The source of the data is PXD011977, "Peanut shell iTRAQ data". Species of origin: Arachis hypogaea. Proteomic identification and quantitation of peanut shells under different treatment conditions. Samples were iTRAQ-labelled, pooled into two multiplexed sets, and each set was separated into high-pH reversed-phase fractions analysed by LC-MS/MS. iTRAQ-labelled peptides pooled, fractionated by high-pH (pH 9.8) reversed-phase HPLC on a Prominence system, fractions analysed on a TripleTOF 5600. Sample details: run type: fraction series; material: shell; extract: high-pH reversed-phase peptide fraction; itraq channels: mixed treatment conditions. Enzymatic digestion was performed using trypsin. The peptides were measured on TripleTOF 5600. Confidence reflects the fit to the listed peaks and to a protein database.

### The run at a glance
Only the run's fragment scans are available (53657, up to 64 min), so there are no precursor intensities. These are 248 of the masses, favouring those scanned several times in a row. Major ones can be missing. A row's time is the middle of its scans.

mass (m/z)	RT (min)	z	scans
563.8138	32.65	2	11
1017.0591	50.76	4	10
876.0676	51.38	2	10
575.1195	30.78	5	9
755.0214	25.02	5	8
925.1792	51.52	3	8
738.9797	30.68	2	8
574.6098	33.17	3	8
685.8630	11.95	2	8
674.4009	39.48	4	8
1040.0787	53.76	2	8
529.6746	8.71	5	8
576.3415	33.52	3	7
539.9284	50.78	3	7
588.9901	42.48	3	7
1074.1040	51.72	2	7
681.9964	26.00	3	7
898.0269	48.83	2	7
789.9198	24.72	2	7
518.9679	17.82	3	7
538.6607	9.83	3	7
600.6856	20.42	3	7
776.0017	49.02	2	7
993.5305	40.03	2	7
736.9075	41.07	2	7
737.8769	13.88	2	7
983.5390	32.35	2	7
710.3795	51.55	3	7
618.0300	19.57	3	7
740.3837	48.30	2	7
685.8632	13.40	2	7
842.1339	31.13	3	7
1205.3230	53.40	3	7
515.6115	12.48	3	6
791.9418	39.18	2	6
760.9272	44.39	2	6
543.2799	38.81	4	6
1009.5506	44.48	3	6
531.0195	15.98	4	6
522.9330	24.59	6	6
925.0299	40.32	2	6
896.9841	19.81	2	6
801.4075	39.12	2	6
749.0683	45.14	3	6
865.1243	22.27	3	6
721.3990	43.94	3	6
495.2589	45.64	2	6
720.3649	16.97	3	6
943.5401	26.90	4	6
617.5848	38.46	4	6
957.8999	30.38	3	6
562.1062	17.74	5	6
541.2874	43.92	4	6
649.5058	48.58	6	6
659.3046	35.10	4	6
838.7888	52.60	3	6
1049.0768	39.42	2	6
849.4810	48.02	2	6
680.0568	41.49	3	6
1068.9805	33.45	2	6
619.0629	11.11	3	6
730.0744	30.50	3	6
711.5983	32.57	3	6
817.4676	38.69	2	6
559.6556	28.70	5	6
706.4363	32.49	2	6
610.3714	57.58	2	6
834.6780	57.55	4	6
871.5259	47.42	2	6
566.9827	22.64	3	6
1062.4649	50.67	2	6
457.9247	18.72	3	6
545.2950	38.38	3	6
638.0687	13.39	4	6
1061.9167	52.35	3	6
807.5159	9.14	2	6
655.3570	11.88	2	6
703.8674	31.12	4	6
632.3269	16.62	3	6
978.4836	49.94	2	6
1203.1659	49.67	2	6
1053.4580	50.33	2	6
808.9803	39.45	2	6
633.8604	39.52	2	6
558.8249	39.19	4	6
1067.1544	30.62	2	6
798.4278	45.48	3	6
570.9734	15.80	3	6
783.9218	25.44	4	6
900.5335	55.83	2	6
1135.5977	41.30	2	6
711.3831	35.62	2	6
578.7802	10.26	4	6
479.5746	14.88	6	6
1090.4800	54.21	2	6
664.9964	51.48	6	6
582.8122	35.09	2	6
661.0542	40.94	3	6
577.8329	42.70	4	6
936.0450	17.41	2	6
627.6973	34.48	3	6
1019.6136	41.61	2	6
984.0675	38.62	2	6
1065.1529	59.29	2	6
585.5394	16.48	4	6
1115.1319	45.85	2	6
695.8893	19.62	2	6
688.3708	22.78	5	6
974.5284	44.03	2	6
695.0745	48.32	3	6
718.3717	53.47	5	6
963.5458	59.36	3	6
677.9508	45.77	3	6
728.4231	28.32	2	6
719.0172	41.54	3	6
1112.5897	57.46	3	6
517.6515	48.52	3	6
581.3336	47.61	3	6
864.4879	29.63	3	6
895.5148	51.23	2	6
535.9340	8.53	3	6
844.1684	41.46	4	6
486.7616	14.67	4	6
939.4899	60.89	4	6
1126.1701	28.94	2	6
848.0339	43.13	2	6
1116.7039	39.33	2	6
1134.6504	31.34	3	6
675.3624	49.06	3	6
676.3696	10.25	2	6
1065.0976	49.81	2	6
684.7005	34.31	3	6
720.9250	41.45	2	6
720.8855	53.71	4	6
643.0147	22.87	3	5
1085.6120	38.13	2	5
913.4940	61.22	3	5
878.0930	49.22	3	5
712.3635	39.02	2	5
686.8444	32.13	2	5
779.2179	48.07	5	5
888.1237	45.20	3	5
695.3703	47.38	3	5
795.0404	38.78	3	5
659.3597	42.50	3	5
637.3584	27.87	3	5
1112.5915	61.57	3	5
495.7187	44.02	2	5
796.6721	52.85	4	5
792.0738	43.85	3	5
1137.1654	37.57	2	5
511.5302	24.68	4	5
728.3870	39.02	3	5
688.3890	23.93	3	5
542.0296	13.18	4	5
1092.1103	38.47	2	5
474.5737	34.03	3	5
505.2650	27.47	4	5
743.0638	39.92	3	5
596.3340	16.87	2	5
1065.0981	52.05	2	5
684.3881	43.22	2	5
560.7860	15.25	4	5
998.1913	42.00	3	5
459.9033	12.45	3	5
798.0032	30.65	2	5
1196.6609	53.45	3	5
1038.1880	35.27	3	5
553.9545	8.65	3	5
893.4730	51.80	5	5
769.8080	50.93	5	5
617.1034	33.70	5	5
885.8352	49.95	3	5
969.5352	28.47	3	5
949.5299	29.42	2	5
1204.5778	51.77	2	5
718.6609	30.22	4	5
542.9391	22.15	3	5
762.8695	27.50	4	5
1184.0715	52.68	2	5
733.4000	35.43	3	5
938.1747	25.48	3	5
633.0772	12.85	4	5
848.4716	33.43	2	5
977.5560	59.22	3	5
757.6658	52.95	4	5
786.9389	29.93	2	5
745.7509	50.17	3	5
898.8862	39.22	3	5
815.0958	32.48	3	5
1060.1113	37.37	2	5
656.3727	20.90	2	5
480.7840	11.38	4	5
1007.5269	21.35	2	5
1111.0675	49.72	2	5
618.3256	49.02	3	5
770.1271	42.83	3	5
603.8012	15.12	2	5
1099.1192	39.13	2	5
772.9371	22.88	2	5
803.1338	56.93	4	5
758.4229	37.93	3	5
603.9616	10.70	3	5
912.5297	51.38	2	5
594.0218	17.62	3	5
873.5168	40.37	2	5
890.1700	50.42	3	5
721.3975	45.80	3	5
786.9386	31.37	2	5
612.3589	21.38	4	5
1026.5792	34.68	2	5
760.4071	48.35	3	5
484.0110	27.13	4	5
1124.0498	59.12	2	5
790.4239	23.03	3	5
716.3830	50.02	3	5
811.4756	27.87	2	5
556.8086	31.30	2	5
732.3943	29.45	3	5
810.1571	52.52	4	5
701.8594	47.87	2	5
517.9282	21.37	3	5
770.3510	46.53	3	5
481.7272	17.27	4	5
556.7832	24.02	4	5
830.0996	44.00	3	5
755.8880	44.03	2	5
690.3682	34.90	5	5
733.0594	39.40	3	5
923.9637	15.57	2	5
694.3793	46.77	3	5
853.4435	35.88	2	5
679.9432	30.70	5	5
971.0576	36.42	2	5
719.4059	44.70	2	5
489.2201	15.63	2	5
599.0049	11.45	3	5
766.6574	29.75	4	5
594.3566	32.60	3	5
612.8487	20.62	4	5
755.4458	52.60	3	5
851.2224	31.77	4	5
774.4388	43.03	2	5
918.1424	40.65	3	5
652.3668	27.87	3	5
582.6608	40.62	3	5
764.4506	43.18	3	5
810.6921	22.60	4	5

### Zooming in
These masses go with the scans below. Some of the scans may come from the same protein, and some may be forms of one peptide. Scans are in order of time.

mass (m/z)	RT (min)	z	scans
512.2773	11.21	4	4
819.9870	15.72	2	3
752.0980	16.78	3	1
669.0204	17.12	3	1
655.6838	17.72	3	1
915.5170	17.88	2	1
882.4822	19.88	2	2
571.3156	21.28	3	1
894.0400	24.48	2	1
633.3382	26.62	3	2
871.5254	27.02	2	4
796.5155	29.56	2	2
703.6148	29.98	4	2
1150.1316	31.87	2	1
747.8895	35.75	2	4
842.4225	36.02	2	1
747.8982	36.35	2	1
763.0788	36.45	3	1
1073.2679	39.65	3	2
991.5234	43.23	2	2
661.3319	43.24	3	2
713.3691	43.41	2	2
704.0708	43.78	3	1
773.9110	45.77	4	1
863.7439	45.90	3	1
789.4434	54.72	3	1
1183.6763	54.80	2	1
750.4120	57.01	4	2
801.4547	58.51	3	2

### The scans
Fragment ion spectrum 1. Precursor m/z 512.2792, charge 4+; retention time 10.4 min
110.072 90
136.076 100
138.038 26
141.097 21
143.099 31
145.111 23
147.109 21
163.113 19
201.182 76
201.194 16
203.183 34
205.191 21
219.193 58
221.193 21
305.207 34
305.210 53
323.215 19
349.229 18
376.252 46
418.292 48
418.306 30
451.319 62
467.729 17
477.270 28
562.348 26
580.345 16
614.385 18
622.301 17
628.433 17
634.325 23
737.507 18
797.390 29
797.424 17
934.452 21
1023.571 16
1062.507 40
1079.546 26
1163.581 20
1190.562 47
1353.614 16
Possible identities:
1. [+304.2054]-AEEYHQQYLEK[+304.2054] 99%
Peak identities: 110.072: H immonium | 136.076: Y immonium | 305.210: tag ion | 376.252: b1 | 451.319: y1 | 467.729: b5 2+ | 562.348: y2-H2O | 634.325: b3 | 797.390: b4 | 934.452: b5 | 1062.507: b6 | 1190.562: b7 | 1353.614: b8

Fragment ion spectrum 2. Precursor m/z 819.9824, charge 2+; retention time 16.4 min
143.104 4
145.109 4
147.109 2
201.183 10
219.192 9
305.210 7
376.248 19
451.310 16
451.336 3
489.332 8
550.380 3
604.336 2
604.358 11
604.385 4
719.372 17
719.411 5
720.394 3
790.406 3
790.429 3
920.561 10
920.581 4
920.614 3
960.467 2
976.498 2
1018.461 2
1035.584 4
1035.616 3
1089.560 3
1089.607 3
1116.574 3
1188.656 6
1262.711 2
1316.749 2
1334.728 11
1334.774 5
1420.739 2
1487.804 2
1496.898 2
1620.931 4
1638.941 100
Possible identities:
1. [+304.2054]-AIDN[+0.9840]AEGLVK[+304.2054] 99%
Peak identities: 305.210: tag ion | 376.248: b1 | 451.310: y1 | 489.332: b2 | 550.380: y2 | 604.358: b3 | 790.429: b5 | 920.581: y6 | 976.498: b7 | 1035.584: y7 | 1089.560: b8 | 1188.656: b9 | 1638.941: prec

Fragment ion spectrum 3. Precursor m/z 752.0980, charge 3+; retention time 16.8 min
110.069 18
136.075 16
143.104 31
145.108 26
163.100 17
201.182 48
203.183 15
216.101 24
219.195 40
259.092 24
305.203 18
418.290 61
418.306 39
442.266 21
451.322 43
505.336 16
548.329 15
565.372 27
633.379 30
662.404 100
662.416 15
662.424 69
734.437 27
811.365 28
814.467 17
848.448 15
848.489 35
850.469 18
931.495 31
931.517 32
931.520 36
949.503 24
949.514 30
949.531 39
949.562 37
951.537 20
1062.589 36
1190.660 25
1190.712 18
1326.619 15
Possible identities:
1. [+304.2054]-ISQTNTLQLTSTPNK[+304.2054] 99%
Peak identities: 418.290: b1 | 451.322: y1 | 505.336: b2 | 548.329: y2-NH3 | 565.372: y2 | 633.379: b3 | 662.416: y3 | 734.437: b4 | 848.489: b5 | 931.517: b6-H2O | 949.531: b6 | 951.537: y6 | 1062.589: b7 | 1190.660: b8

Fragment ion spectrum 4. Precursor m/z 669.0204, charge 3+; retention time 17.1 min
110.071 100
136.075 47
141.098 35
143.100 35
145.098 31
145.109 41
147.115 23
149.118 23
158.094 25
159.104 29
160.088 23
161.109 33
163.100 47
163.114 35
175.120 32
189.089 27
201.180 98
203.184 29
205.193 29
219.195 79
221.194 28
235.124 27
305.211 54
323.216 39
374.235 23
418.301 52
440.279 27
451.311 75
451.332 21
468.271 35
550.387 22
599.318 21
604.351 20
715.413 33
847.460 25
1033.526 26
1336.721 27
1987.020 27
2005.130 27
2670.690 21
Possible identities:
1. [+304.2054]-LWGGEWHGQAQK[+304.2054] 90%
Peak identities: 110.071: H immonium | 305.211: tag ion | 418.301: b1 | 451.311: y1 | 847.460: b5 | 1033.526: b6

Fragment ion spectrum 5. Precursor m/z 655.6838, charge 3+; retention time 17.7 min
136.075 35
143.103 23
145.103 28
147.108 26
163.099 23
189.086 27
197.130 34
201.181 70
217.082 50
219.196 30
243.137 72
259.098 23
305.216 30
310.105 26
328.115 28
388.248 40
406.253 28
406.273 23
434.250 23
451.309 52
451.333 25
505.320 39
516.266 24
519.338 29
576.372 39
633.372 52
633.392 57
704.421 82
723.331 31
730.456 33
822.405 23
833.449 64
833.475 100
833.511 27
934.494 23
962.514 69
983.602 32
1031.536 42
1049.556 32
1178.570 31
Possible identities:
1. [+304.2054]-LSENWPTC[+57.0215]QILGSR 35%
Peak identities: 505.320: b2 | 516.266: y9 2+ | 934.494: b5 | 1031.536: b6

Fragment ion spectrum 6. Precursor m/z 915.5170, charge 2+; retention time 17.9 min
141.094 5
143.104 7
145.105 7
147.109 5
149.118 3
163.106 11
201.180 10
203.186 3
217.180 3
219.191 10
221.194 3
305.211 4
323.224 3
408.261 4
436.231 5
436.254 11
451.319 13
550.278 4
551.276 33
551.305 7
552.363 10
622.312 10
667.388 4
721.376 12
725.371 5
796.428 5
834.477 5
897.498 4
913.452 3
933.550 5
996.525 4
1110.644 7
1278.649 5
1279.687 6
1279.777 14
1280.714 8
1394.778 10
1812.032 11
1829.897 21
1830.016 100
Possible identities:
1. [+304.2054]-MN[+0.9840]AVLVTEDTK[+304.2054] 99%
Peak identities: 305.211: tag ion | 408.261: a1 | 436.254: b1 | 451.319: y1 | 551.276: b2 | 552.363: y2 | 622.312: b3 | 667.388: y3 | 721.376: b4 | 796.428: y4 | 834.477: b5 | 897.498: y5 | 933.550: b6 | 1278.649: b9 | 1394.778: y10 | 1830.016: prec

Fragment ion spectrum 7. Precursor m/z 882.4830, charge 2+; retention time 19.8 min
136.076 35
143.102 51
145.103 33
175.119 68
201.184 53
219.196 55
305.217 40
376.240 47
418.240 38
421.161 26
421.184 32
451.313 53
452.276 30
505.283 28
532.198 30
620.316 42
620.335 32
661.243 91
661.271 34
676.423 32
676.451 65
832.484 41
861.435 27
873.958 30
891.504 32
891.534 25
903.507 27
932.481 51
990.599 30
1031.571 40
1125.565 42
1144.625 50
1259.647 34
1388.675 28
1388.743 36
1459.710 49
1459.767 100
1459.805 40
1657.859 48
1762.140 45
Possible identities:
1. [+304.2054]-AEDIVAINSESGVR 99%
Peak identities: 175.119: y1 | 418.240: y4 | 505.283: b2 | 620.316: b3 | 832.484: b5 | 861.435: y8 | 873.958: prec-NH3 2+ | 903.507: b6 | 932.481: y9 | 1144.625: y11 | 1259.647: y12 | 1388.675: y13

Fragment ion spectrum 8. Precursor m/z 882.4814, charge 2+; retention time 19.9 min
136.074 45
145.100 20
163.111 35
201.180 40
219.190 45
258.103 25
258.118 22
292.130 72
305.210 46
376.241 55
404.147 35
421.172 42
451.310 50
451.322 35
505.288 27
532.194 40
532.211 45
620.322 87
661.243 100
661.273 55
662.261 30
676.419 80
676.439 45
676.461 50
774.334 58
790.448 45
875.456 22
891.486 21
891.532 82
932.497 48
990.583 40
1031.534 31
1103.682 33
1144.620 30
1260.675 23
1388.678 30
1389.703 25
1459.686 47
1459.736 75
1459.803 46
The same precursor as scan 7 and at about the same time. Recurring here: scan 7's b2, b3, y9, y11 and y13.
Possible identities:
1. [+304.2054]-AEDIVAINSESGVR 90%
Peak identities: 305.210: tag ion | 376.241: b1 | 505.288: b2 | 620.322: b3 | 932.497: y9 | 1031.534: y10 | 1144.620: y11 | 1388.678: y13

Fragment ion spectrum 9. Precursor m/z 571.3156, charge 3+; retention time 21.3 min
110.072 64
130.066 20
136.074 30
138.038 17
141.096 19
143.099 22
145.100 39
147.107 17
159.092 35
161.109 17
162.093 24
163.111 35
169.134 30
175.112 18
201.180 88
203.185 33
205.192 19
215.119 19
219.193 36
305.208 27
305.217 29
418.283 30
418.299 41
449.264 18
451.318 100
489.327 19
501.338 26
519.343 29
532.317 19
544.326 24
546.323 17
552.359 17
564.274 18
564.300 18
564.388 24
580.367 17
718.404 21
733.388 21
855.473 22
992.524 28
Possible identities: no confident match

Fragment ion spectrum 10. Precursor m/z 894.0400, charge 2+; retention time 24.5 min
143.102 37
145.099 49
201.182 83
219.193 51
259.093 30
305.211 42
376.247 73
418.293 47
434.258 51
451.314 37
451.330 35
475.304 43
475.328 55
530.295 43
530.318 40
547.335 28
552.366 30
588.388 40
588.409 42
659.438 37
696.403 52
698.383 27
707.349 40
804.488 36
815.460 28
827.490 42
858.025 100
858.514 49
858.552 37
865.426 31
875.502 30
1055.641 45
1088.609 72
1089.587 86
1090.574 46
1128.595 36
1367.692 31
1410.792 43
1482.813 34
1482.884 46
Possible identities:
1. [+304.2054]-AVLASVDFQTK[+304.2054] 90%
Peak identities: 305.211: tag ion | 376.247: b1 | 451.314: y1 | 552.366: y2 | 588.409: b3 | 659.438: b4 | 827.490: y4

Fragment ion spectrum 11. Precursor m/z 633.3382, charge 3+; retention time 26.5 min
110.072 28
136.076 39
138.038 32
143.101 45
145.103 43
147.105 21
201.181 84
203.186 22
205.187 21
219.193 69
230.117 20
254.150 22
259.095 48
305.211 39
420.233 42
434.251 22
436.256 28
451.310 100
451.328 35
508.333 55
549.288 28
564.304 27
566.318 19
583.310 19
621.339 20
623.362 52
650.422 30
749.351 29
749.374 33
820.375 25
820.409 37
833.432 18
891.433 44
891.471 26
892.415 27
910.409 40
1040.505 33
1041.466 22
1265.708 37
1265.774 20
Possible identities:
1. [+304.2054]-EDAEAAISALDGK[+304.2054] 99%
Peak identities: 305.211: tag ion | 434.251: b1 | 451.310: y1 | 508.333: y2 | 549.288: b2 | 623.362: y3 | 749.351: b4 | 820.409: b5 | 891.433: b6

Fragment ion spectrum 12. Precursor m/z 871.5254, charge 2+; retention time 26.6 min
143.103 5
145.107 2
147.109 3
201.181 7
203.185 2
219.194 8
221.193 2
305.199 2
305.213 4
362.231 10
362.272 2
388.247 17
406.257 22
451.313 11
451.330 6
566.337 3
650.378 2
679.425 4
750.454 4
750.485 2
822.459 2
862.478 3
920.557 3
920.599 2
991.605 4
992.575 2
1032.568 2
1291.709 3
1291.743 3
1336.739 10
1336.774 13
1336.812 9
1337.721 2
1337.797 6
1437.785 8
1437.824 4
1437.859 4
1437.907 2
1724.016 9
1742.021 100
Possible identities:
1. [+304.2054]-TPFTAGLALDK[+304.2054] 99%
Peak identities: 305.213: tag ion | 406.257: b1 | 451.313: y1 | 566.337: y2 | 650.378: b3 | 679.425: y3 | 750.454: y4 | 822.459: b5 | 920.557: y6 | 991.605: y7 | 992.575: b7 | 1291.709: b10 | 1336.774: y10 | 1742.021: prec

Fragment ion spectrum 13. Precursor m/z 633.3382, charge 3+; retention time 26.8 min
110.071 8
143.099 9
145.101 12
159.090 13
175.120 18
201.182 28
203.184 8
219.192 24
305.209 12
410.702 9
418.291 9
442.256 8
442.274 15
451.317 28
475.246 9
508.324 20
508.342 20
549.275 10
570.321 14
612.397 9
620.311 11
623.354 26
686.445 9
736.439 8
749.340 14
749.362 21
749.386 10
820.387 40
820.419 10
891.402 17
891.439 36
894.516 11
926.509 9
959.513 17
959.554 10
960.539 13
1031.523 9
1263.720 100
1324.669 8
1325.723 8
The same precursor as scan 11 and at about the same time. The peaks in common include scan 11's b2, b4, b6, y1 and y2.
Possible identities:
1. [+304.2054]-EDAEAAISALDGK[+304.2054] 99%
Peak identities: 305.209: tag ion | 451.317: y1 | 508.342: y2 | 549.275: b2 | 620.311: b3 | 736.439: y4 | 749.362: b4 | 820.387: b5 | 891.439: b6 | 894.516: y6

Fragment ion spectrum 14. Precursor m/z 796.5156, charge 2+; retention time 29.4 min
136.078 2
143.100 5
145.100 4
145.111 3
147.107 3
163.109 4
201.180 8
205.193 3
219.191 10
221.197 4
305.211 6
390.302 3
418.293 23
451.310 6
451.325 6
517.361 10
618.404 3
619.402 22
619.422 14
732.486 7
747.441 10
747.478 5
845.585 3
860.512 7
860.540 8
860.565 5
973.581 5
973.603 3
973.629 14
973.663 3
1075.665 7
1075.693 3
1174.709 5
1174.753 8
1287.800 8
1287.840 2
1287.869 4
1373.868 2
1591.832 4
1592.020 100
Possible identities:
1. [+304.2054]-IVTEILPAK[+304.2054] 99%
Peak identities: 305.211: tag ion | 390.302: a1 | 418.293: b1 | 451.325: y1 | 517.361: b2 | 618.404: b3 | 619.402: y3 | 732.486: y4 | 747.441: b4 | 845.585: y5 | 860.540: b5 | 973.629: b6 | 1075.665: y7 | 1174.753: y8 | 1592.020: prec

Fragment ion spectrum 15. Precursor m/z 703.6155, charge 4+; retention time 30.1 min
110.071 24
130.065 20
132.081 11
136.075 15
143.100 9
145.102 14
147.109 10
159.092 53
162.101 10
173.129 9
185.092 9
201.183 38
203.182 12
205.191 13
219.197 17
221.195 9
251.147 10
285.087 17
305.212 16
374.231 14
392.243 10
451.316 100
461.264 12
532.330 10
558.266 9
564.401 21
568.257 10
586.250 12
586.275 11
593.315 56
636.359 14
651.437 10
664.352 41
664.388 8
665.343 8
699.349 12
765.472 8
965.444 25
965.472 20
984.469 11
Possible identities: none found

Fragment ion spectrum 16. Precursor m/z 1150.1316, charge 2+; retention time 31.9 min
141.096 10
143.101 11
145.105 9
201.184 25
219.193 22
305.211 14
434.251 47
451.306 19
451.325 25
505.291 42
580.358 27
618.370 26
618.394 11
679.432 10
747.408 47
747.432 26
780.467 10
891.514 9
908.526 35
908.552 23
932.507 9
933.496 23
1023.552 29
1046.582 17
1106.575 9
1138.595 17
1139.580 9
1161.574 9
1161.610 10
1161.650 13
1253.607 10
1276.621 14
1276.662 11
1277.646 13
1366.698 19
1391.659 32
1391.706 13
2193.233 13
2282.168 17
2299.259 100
Possible identities:
1. [+304.2054]-DVTAIEELSQTEVEK[+304.2054] 60%
Peak identities: 305.211: tag ion | 451.325: y1 | 580.358: y2 | 679.432: y3 | 891.514: y5-H2O | 2299.259: prec

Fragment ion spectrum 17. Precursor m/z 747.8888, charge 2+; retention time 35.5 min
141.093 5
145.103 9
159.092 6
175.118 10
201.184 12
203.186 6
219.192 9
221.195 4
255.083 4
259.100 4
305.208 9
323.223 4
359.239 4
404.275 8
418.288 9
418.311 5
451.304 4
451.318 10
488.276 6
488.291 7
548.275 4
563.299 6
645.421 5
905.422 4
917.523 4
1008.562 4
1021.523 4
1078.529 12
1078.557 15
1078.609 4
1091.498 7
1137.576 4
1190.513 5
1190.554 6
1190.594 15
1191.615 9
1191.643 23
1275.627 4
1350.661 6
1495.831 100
Possible identities:
1. [+304.2054]-VLDEADEMLR 90%
Peak identities: 175.118: y1 | 404.275: b1 | 548.275: y4 | 1091.498: y9
Looks chimeric with: [+304.2054]-IGGLTFDELAR, 2+, precursor 748.42. Ions: 359.239: y3 | 645.421: b4 | 1008.562: b7 | 1078.557: y10

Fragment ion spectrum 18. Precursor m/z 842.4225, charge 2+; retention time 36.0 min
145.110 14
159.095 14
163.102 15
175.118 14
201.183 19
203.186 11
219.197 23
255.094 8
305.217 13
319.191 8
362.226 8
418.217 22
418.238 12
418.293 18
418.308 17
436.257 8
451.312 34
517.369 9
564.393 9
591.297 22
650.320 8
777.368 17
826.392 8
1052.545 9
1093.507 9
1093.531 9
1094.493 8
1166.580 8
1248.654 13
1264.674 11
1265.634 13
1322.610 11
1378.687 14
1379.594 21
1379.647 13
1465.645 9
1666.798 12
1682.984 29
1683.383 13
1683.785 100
Possible identities:
1. [+304.2054]-GNDWFQVDGWR 90%
Peak identities: 175.118: y1 | 418.217: y3 | 591.297: b3 | 1093.531: y8 | 1322.610: y10

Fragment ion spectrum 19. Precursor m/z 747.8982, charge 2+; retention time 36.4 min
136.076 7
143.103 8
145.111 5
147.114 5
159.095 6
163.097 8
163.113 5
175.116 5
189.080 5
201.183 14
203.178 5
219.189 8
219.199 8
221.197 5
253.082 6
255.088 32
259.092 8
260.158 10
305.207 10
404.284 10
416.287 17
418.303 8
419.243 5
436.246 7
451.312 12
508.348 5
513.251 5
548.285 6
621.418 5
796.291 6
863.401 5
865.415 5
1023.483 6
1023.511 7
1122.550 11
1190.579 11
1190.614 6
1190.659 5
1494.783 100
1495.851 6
The same precursor as scan 17. Recurring here: that scan's b1, y1 and y4.
Possible identities:
1. [+304.2054]-VLDEADEMLR 90%
Peak identities: 175.116: y1 | 404.284: b1 | 419.243: y3 | 548.285: y4 | 863.401: y7 | 1494.783: prec

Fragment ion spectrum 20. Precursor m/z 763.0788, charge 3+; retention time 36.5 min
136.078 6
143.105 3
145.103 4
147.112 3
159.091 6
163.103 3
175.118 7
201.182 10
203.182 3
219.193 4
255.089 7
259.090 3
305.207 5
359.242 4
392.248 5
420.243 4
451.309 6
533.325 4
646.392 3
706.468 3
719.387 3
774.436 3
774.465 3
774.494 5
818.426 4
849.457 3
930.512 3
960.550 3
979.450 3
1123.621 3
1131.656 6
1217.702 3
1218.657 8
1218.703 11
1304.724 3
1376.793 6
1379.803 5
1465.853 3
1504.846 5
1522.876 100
Possible identities:
1. [+304.2054]-DLIQWYVDQQNEK[+304.2054] 90%
Peak identities: 136.078: Y immonium | 159.091: W immonium | 392.248: a1 | 420.243: b1 | 533.325: b2 | 774.465: b4 | 960.550: b5 | 1123.621: b6

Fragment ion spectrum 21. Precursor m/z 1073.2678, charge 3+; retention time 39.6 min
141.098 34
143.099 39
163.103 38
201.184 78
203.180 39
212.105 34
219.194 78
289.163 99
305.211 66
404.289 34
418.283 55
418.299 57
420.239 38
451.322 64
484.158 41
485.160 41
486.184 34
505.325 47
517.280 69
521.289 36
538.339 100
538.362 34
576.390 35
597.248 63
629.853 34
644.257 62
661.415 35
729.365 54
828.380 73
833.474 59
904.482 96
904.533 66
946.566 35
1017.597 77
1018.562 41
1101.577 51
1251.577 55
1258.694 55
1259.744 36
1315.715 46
Possible identities:
1. [+304.2054]-LSVGQDLPPNYGDWLPK[+304.2054]PDLDNR 90%
Peak identities: 289.163: y2 | 305.211: tag ion | 418.299: b1 | 505.325: b2 | 517.280: y4 | 629.853: y8 2+ | 661.415: b4 | 729.365: y6 | 1017.597: b7 | 1258.694: y8

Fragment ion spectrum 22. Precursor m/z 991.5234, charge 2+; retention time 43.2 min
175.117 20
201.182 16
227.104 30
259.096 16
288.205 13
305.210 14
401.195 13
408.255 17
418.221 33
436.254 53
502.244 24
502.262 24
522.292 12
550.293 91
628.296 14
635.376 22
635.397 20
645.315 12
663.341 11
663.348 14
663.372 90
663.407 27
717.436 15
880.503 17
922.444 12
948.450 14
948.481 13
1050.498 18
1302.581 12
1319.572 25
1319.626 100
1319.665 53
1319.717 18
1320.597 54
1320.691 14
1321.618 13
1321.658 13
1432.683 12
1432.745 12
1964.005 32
Possible identities:
1. [+304.2054]-MNIPATQFGNWGWR 99%
Peak identities: 175.117: y1 | 401.195: y3-NH3 | 408.255: a1 | 418.221: y3 | 436.254: b1 | 522.292: a2 | 550.293: b2 | 635.376: a3 | 663.372: b3 | 922.444: y7 | 1050.498: y8 | 1302.581: y11-NH3 | 1319.626: y11

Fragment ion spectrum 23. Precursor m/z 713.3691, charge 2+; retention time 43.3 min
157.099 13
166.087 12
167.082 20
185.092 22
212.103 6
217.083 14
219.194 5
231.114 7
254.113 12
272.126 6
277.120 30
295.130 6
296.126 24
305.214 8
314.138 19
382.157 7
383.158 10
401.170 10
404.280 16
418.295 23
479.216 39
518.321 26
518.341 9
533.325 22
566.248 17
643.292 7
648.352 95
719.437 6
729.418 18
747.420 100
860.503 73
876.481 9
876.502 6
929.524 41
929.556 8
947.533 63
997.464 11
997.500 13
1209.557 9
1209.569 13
Possible identities:
1. [+304.2054]-IDDVISPSEF 99%
Peak identities: 157.099: internal SP-CO | 166.087: y1 | 167.082: internal SP-H2O | 185.092: internal SP | 217.083: internal SE | 254.113: internal SPS-H2O | 272.126: internal SPS | 277.120: y2-H2O | 295.130: y2 | 296.126: internal PSE-H2O | 305.214: tag ion | 314.138: internal PSE | 382.157: y3 | 401.170: internal SPSE | 418.295: b1 | 479.216: y4 | 533.325: b2 | 566.248: y5 | 648.352: b3 | 729.418: b4-H2O | 747.420: b4 | 860.503: b5 | 929.524: b6-H2O | 947.533: b6

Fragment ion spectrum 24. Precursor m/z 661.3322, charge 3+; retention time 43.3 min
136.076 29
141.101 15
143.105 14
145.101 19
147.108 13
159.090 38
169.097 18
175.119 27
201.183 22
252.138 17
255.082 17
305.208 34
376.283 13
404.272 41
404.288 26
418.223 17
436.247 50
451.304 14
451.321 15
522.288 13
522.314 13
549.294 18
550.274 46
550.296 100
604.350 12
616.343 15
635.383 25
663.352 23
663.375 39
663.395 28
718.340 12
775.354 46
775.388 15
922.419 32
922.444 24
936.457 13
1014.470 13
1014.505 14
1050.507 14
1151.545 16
The same neutral mass as scan 22, at another charge and at about the same time. Recurring here: that scan's b1, b2, b3, y1, y3, y7 and y8.
Possible identities:
1. [+304.2054]-MNIPATQFGNWGWR 99%
Peak identities: 141.101: internal PA-CO | 159.090: W immonium | 169.097: internal PA | 175.119: y1 | 418.223: y3 | 436.247: b1 | 550.296: b2 | 635.383: a3 | 663.375: b3 | 718.340: y5 | 775.354: y6 | 922.444: y7 | 1050.507: y8 | 1151.545: y9

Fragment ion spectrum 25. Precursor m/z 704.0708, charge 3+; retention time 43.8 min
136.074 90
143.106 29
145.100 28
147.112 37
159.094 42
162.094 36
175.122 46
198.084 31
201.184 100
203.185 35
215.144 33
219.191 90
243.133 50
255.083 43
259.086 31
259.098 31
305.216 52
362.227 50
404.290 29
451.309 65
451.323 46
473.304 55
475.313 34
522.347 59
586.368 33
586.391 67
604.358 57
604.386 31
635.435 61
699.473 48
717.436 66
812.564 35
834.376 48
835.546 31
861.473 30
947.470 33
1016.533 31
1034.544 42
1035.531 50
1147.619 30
Possible identities:
1. [+304.2054]-GLELN[+0.9840]DSIQSLLAK[+304.2054] 70%
2. [+304.2054]-GLELNDSIQSLLAK[+304.2054] as its M+1 isotope 15%
3. [+304.2054]-GLELNDSIQ[+0.9840]SLLAK[+304.2054] 5%
Peak identities for the leading candidate: 362.227: b1 | 451.323: y1 | 473.304: y6-H2O 2+ | 475.313: b2 | 522.347: y2 | 604.358: b3 | 635.435: y3 | 717.436: b4 | 835.546: y5 | 1016.533: b7-H2O | 1034.544: b7 | 1147.619: b8

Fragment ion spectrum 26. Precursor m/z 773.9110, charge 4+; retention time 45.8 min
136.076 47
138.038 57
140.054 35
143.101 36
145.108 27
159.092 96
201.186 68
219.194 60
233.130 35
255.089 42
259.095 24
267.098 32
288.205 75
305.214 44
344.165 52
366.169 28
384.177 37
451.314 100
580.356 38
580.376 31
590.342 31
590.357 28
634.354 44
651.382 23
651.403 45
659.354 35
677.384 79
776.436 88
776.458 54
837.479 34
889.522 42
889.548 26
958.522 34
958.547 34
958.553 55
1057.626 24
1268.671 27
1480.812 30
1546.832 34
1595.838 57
Possible identities: no peptide assigned

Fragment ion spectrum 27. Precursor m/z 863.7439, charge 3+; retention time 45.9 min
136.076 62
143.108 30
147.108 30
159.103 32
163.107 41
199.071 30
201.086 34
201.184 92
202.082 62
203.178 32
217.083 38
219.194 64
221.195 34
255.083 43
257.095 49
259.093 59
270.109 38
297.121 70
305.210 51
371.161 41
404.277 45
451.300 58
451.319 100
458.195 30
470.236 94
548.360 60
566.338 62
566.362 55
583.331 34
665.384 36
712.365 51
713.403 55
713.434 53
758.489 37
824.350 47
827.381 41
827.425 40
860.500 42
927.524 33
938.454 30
Possible identities:
1. [+42.0106]-ASNPPFQLEDQTDEDFFDK[+304.2054] 60%
Peak identities: 201.086: b2 | 297.121: b3-H2O | 451.319: y1 | 566.338: y2 | 713.403: y3

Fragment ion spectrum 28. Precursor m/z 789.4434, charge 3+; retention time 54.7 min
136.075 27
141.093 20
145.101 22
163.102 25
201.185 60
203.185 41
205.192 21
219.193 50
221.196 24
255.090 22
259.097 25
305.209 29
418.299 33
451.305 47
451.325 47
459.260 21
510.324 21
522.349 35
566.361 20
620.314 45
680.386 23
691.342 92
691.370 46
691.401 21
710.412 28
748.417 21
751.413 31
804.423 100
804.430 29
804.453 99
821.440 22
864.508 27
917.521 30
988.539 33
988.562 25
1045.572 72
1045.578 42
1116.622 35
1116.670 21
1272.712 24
Possible identities:
1. [+304.2054]-GEEALLAGAVGMVLANDK[+304.2054] 99%
Peak identities: 305.209: tag ion | 451.325: y1 | 620.314: b3 | 680.386: y3 | 751.413: y4 | 804.430: b5 | 864.508: y5 | 917.521: b6 | 988.562: b7 | 1045.578: b8 | 1116.622: b9 | 1272.712: b11

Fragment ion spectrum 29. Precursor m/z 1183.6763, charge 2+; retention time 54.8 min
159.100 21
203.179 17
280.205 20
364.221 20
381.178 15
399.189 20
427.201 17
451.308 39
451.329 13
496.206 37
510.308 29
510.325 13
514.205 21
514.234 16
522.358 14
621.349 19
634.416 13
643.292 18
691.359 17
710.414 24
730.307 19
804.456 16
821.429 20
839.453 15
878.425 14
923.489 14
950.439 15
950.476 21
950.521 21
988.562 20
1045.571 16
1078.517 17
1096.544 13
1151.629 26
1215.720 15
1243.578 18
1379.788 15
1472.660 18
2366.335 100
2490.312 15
Possible identities:
1. [+304.2054]-GEEALLAGAVGMVLANDK[+304.2054] 90%
Peak identities: 691.359: b4 | 804.456: b5 | 988.562: b7 | 1045.571: b8 | 1151.629: y8 | 2366.335: prec

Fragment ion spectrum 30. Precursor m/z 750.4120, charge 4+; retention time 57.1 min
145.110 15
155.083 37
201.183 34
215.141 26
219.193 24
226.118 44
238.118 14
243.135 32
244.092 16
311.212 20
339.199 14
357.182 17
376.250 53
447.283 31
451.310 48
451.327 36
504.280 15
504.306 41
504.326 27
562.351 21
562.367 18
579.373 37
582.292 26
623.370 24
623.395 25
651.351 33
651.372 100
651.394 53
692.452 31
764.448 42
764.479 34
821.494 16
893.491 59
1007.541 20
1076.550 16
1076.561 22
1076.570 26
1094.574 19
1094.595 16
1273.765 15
Possible identities:
1. [+304.2054]-AAGFIENSFLELEPGAINELQK[+304.2054] 50%
2. [+304.2054]-AAGFIENSFLELEPGALNELQK[+304.2054] 50%
Peak identities for the leading candidate: 226.118: internal PGA | 244.092: internal EN | 339.199: internal PGAI | 376.250: b1 | 447.283: b2 | 451.310: y1 | 504.306: b3 | 562.351: y2-NH3 | 579.373: y2 | 651.372: b4 | 692.452: y3 | 764.448: b5 | 821.494: y4 | 893.491: b6 | 1007.541: b7 | 1076.570: b8-H2O | 1094.574: b8

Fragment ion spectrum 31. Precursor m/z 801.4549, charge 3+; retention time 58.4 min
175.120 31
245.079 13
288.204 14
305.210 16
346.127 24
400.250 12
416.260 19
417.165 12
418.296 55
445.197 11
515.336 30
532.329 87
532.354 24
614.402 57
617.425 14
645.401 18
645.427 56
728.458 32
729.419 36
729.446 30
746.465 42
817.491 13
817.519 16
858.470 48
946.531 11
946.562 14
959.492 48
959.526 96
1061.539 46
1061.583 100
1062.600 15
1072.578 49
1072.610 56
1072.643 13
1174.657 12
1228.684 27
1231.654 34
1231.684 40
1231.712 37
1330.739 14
Possible identities:
1. [+304.2054]-INITAEDLGVITEDVVQLR 99%
Peak identities: 175.120: y1 | 245.079: internal ED | 288.204: y2 | 346.127: internal TED | 416.260: y3 | 417.165: internal TAED | 418.296: b1 | 445.197: internal TEDV | 515.336: y4 | 532.329: b2 | 614.402: y5 | 617.425: a3 | 645.427: b3 | 728.458: b4-H2O | 729.419: y6 | 729.446: b4-NH3 | 746.465: b4 | 817.519: b5 | 858.470: y7 | 946.562: b6 | 959.526: y8 | 1061.583: b7 | 1072.610: y9 | 1174.657: b8 | 1228.684: y11 | 1231.684: b9 | 1330.739: b10

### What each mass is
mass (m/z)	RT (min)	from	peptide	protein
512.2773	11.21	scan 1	[+304.2054]-AEEYHQQYLEK[+304.2054]	peptide-methionine (S)-S-oxide reductase (A0A445AAR3)
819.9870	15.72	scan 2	[+304.2054]-AIDN[+0.9840]AEGLVK[+304.2054]	Dihydrolipoyl dehydrogenase (A0A445AW73)
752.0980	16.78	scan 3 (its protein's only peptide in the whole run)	[+304.2054]-ISQTNTLQLTSTPNK[+304.2054]	Alpha-methyl-mannoside-specific lectin (A0A444XTG3) (rests on one peptide)
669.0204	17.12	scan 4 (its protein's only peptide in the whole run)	[+304.2054]-LWGGEWHGQAQK[+304.2054]	Nudix hydrolase domain-containing protein (A0A444ZEY3) (rests on one peptide)
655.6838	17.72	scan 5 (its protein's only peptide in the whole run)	[+304.2054]-LSENWPTC[+57.0215]QILGSR (only a guess)	At3g05675-like ankyrin-like domain-containing protein (A0A444X914), if the peptide is right (rests on one peptide)
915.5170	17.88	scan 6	[+304.2054]-MN[+0.9840]AVLVTEDTK[+304.2054]	Glycosyltransferase (A0A445EHW0)
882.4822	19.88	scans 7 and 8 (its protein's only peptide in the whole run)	[+304.2054]-AEDIVAINSESGVR	Pectate lyase superfamily protein domain-containing protein (A0A445DU41) (rests on one peptide)
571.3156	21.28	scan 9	unknown	-
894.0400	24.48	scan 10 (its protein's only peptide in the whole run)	[+304.2054]-AVLASVDFQTK[+304.2054]	Serpin domain-containing protein (A0A445EW59) (rests on one peptide)
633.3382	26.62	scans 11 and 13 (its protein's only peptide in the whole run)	[+304.2054]-EDAEAAISALDGK[+304.2054]	RRM domain-containing protein (A0A444WVN4) (rests on one peptide)
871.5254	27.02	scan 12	[+304.2054]-TPFTAGLALDK[+304.2054]	Dihydrolipoyl dehydrogenase (A0A445AW73)
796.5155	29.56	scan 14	[+304.2054]-IVTEILPAK[+304.2054]	peptide-methionine (S)-S-oxide reductase (A0A445AAR3)
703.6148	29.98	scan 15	unknown	-
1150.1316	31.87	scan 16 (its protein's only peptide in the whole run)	[+304.2054]-DVTAIEELSQTEVEK[+304.2054] (uncertain)	Proton pump-interactor (A0A444Y454), if the peptide is right (rests on one peptide)
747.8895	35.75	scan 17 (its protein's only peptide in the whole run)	[+304.2054]-VLDEADEMLR	DEAD-box ATP-dependent RNA helicase 7 (A0A445D5G6) (rests on one peptide)
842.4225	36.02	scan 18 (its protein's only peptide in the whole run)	[+304.2054]-GNDWFQVDGWR	DUF7815 domain-containing protein (A0A444ZVE1) (rests on one peptide)
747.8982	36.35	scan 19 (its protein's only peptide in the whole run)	[+304.2054]-VLDEADEMLR	DEAD-box ATP-dependent RNA helicase 7 (A0A445D5G6) (rests on one peptide)
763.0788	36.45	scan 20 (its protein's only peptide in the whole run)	[+304.2054]-DLIQWYVDQQNEK[+304.2054]	DNA replication licensing factor MCM6 (A0A445DIN1) (rests on one peptide)
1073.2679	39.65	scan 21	[+304.2054]-LSVGQDLPPNYGDWLPK[+304.2054]PDLDNR	4-alpha-glucanotransferase (A0A445B5M7)
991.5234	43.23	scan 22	[+304.2054]-MNIPATQFGNWGWR	4-alpha-glucanotransferase (A0A445B5M7)
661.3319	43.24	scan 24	[+304.2054]-MNIPATQFGNWGWR	4-alpha-glucanotransferase (A0A445B5M7)
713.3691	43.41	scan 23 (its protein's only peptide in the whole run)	[+304.2054]-IDDVISPSEF	T-complex protein 1 subunit epsilon (A0A444X0C6) (rests on one peptide)
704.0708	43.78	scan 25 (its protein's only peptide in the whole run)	[+304.2054]-GLELN[+0.9840]DSIQSLLAK[+304.2054] (modification uncertain)	VHS domain-containing protein (A0A444ZKI5) (rests on one peptide)
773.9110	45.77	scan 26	unknown	-
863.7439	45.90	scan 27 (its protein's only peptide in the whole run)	[+42.0106]-ASNPPFQLEDQTDEDFFDK[+304.2054] (uncertain)	Protein transport protein sec16 (A0A445ES44), if the peptide is right (rests on one peptide)
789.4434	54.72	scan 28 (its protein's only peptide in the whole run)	[+304.2054]-GEEALLAGAVGMVLANDK[+304.2054]	Subtilisin-like protease SBT5.3 (A0A445DKS8) (rests on one peptide)
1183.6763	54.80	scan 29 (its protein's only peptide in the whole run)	[+304.2054]-GEEALLAGAVGMVLANDK[+304.2054]	Subtilisin-like protease SBT5.3 (A0A445DKS8) (rests on one peptide)
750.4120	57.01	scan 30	[+304.2054]-AAGFIENSFLELEPGAINELQK[+304.2054] (I or L uncertain)	Glycosyltransferase (A0A445EHW0)
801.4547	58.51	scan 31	[+304.2054]-INITAEDLGVITEDVVQLR	4-alpha-glucanotransferase (A0A445B5M7)

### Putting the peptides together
- Scans 1 and 14: 2 peptides of peptide-methionine (S)-S-oxide reductase (Ahy_B03g068685, A0A445AAR3). These scans cover residues 145-153 and 158-168 of its 190 residues.
- Scans 2 and 12: 2 peptides of Dihydrolipoyl dehydrogenase (Ahy_B01g055422, A0A445AW73). These scans cover residues 317-327 and 432-441 of its 509 residues.
- Scans 6 and 30: 2 peptides of Glycosyltransferase (Ahy_A02g009745, A0A445EHW0). These scans cover residues 214-235 and 398-408 of its 480 residues.
- Scans 21, 22, 24 and 31: 3 peptides of 4-alpha-glucanotransferase (Ahy_A10g048682, A0A445B5M7). These scans cover residues 54-76, 415-433 and 536-549 of its 576 residues.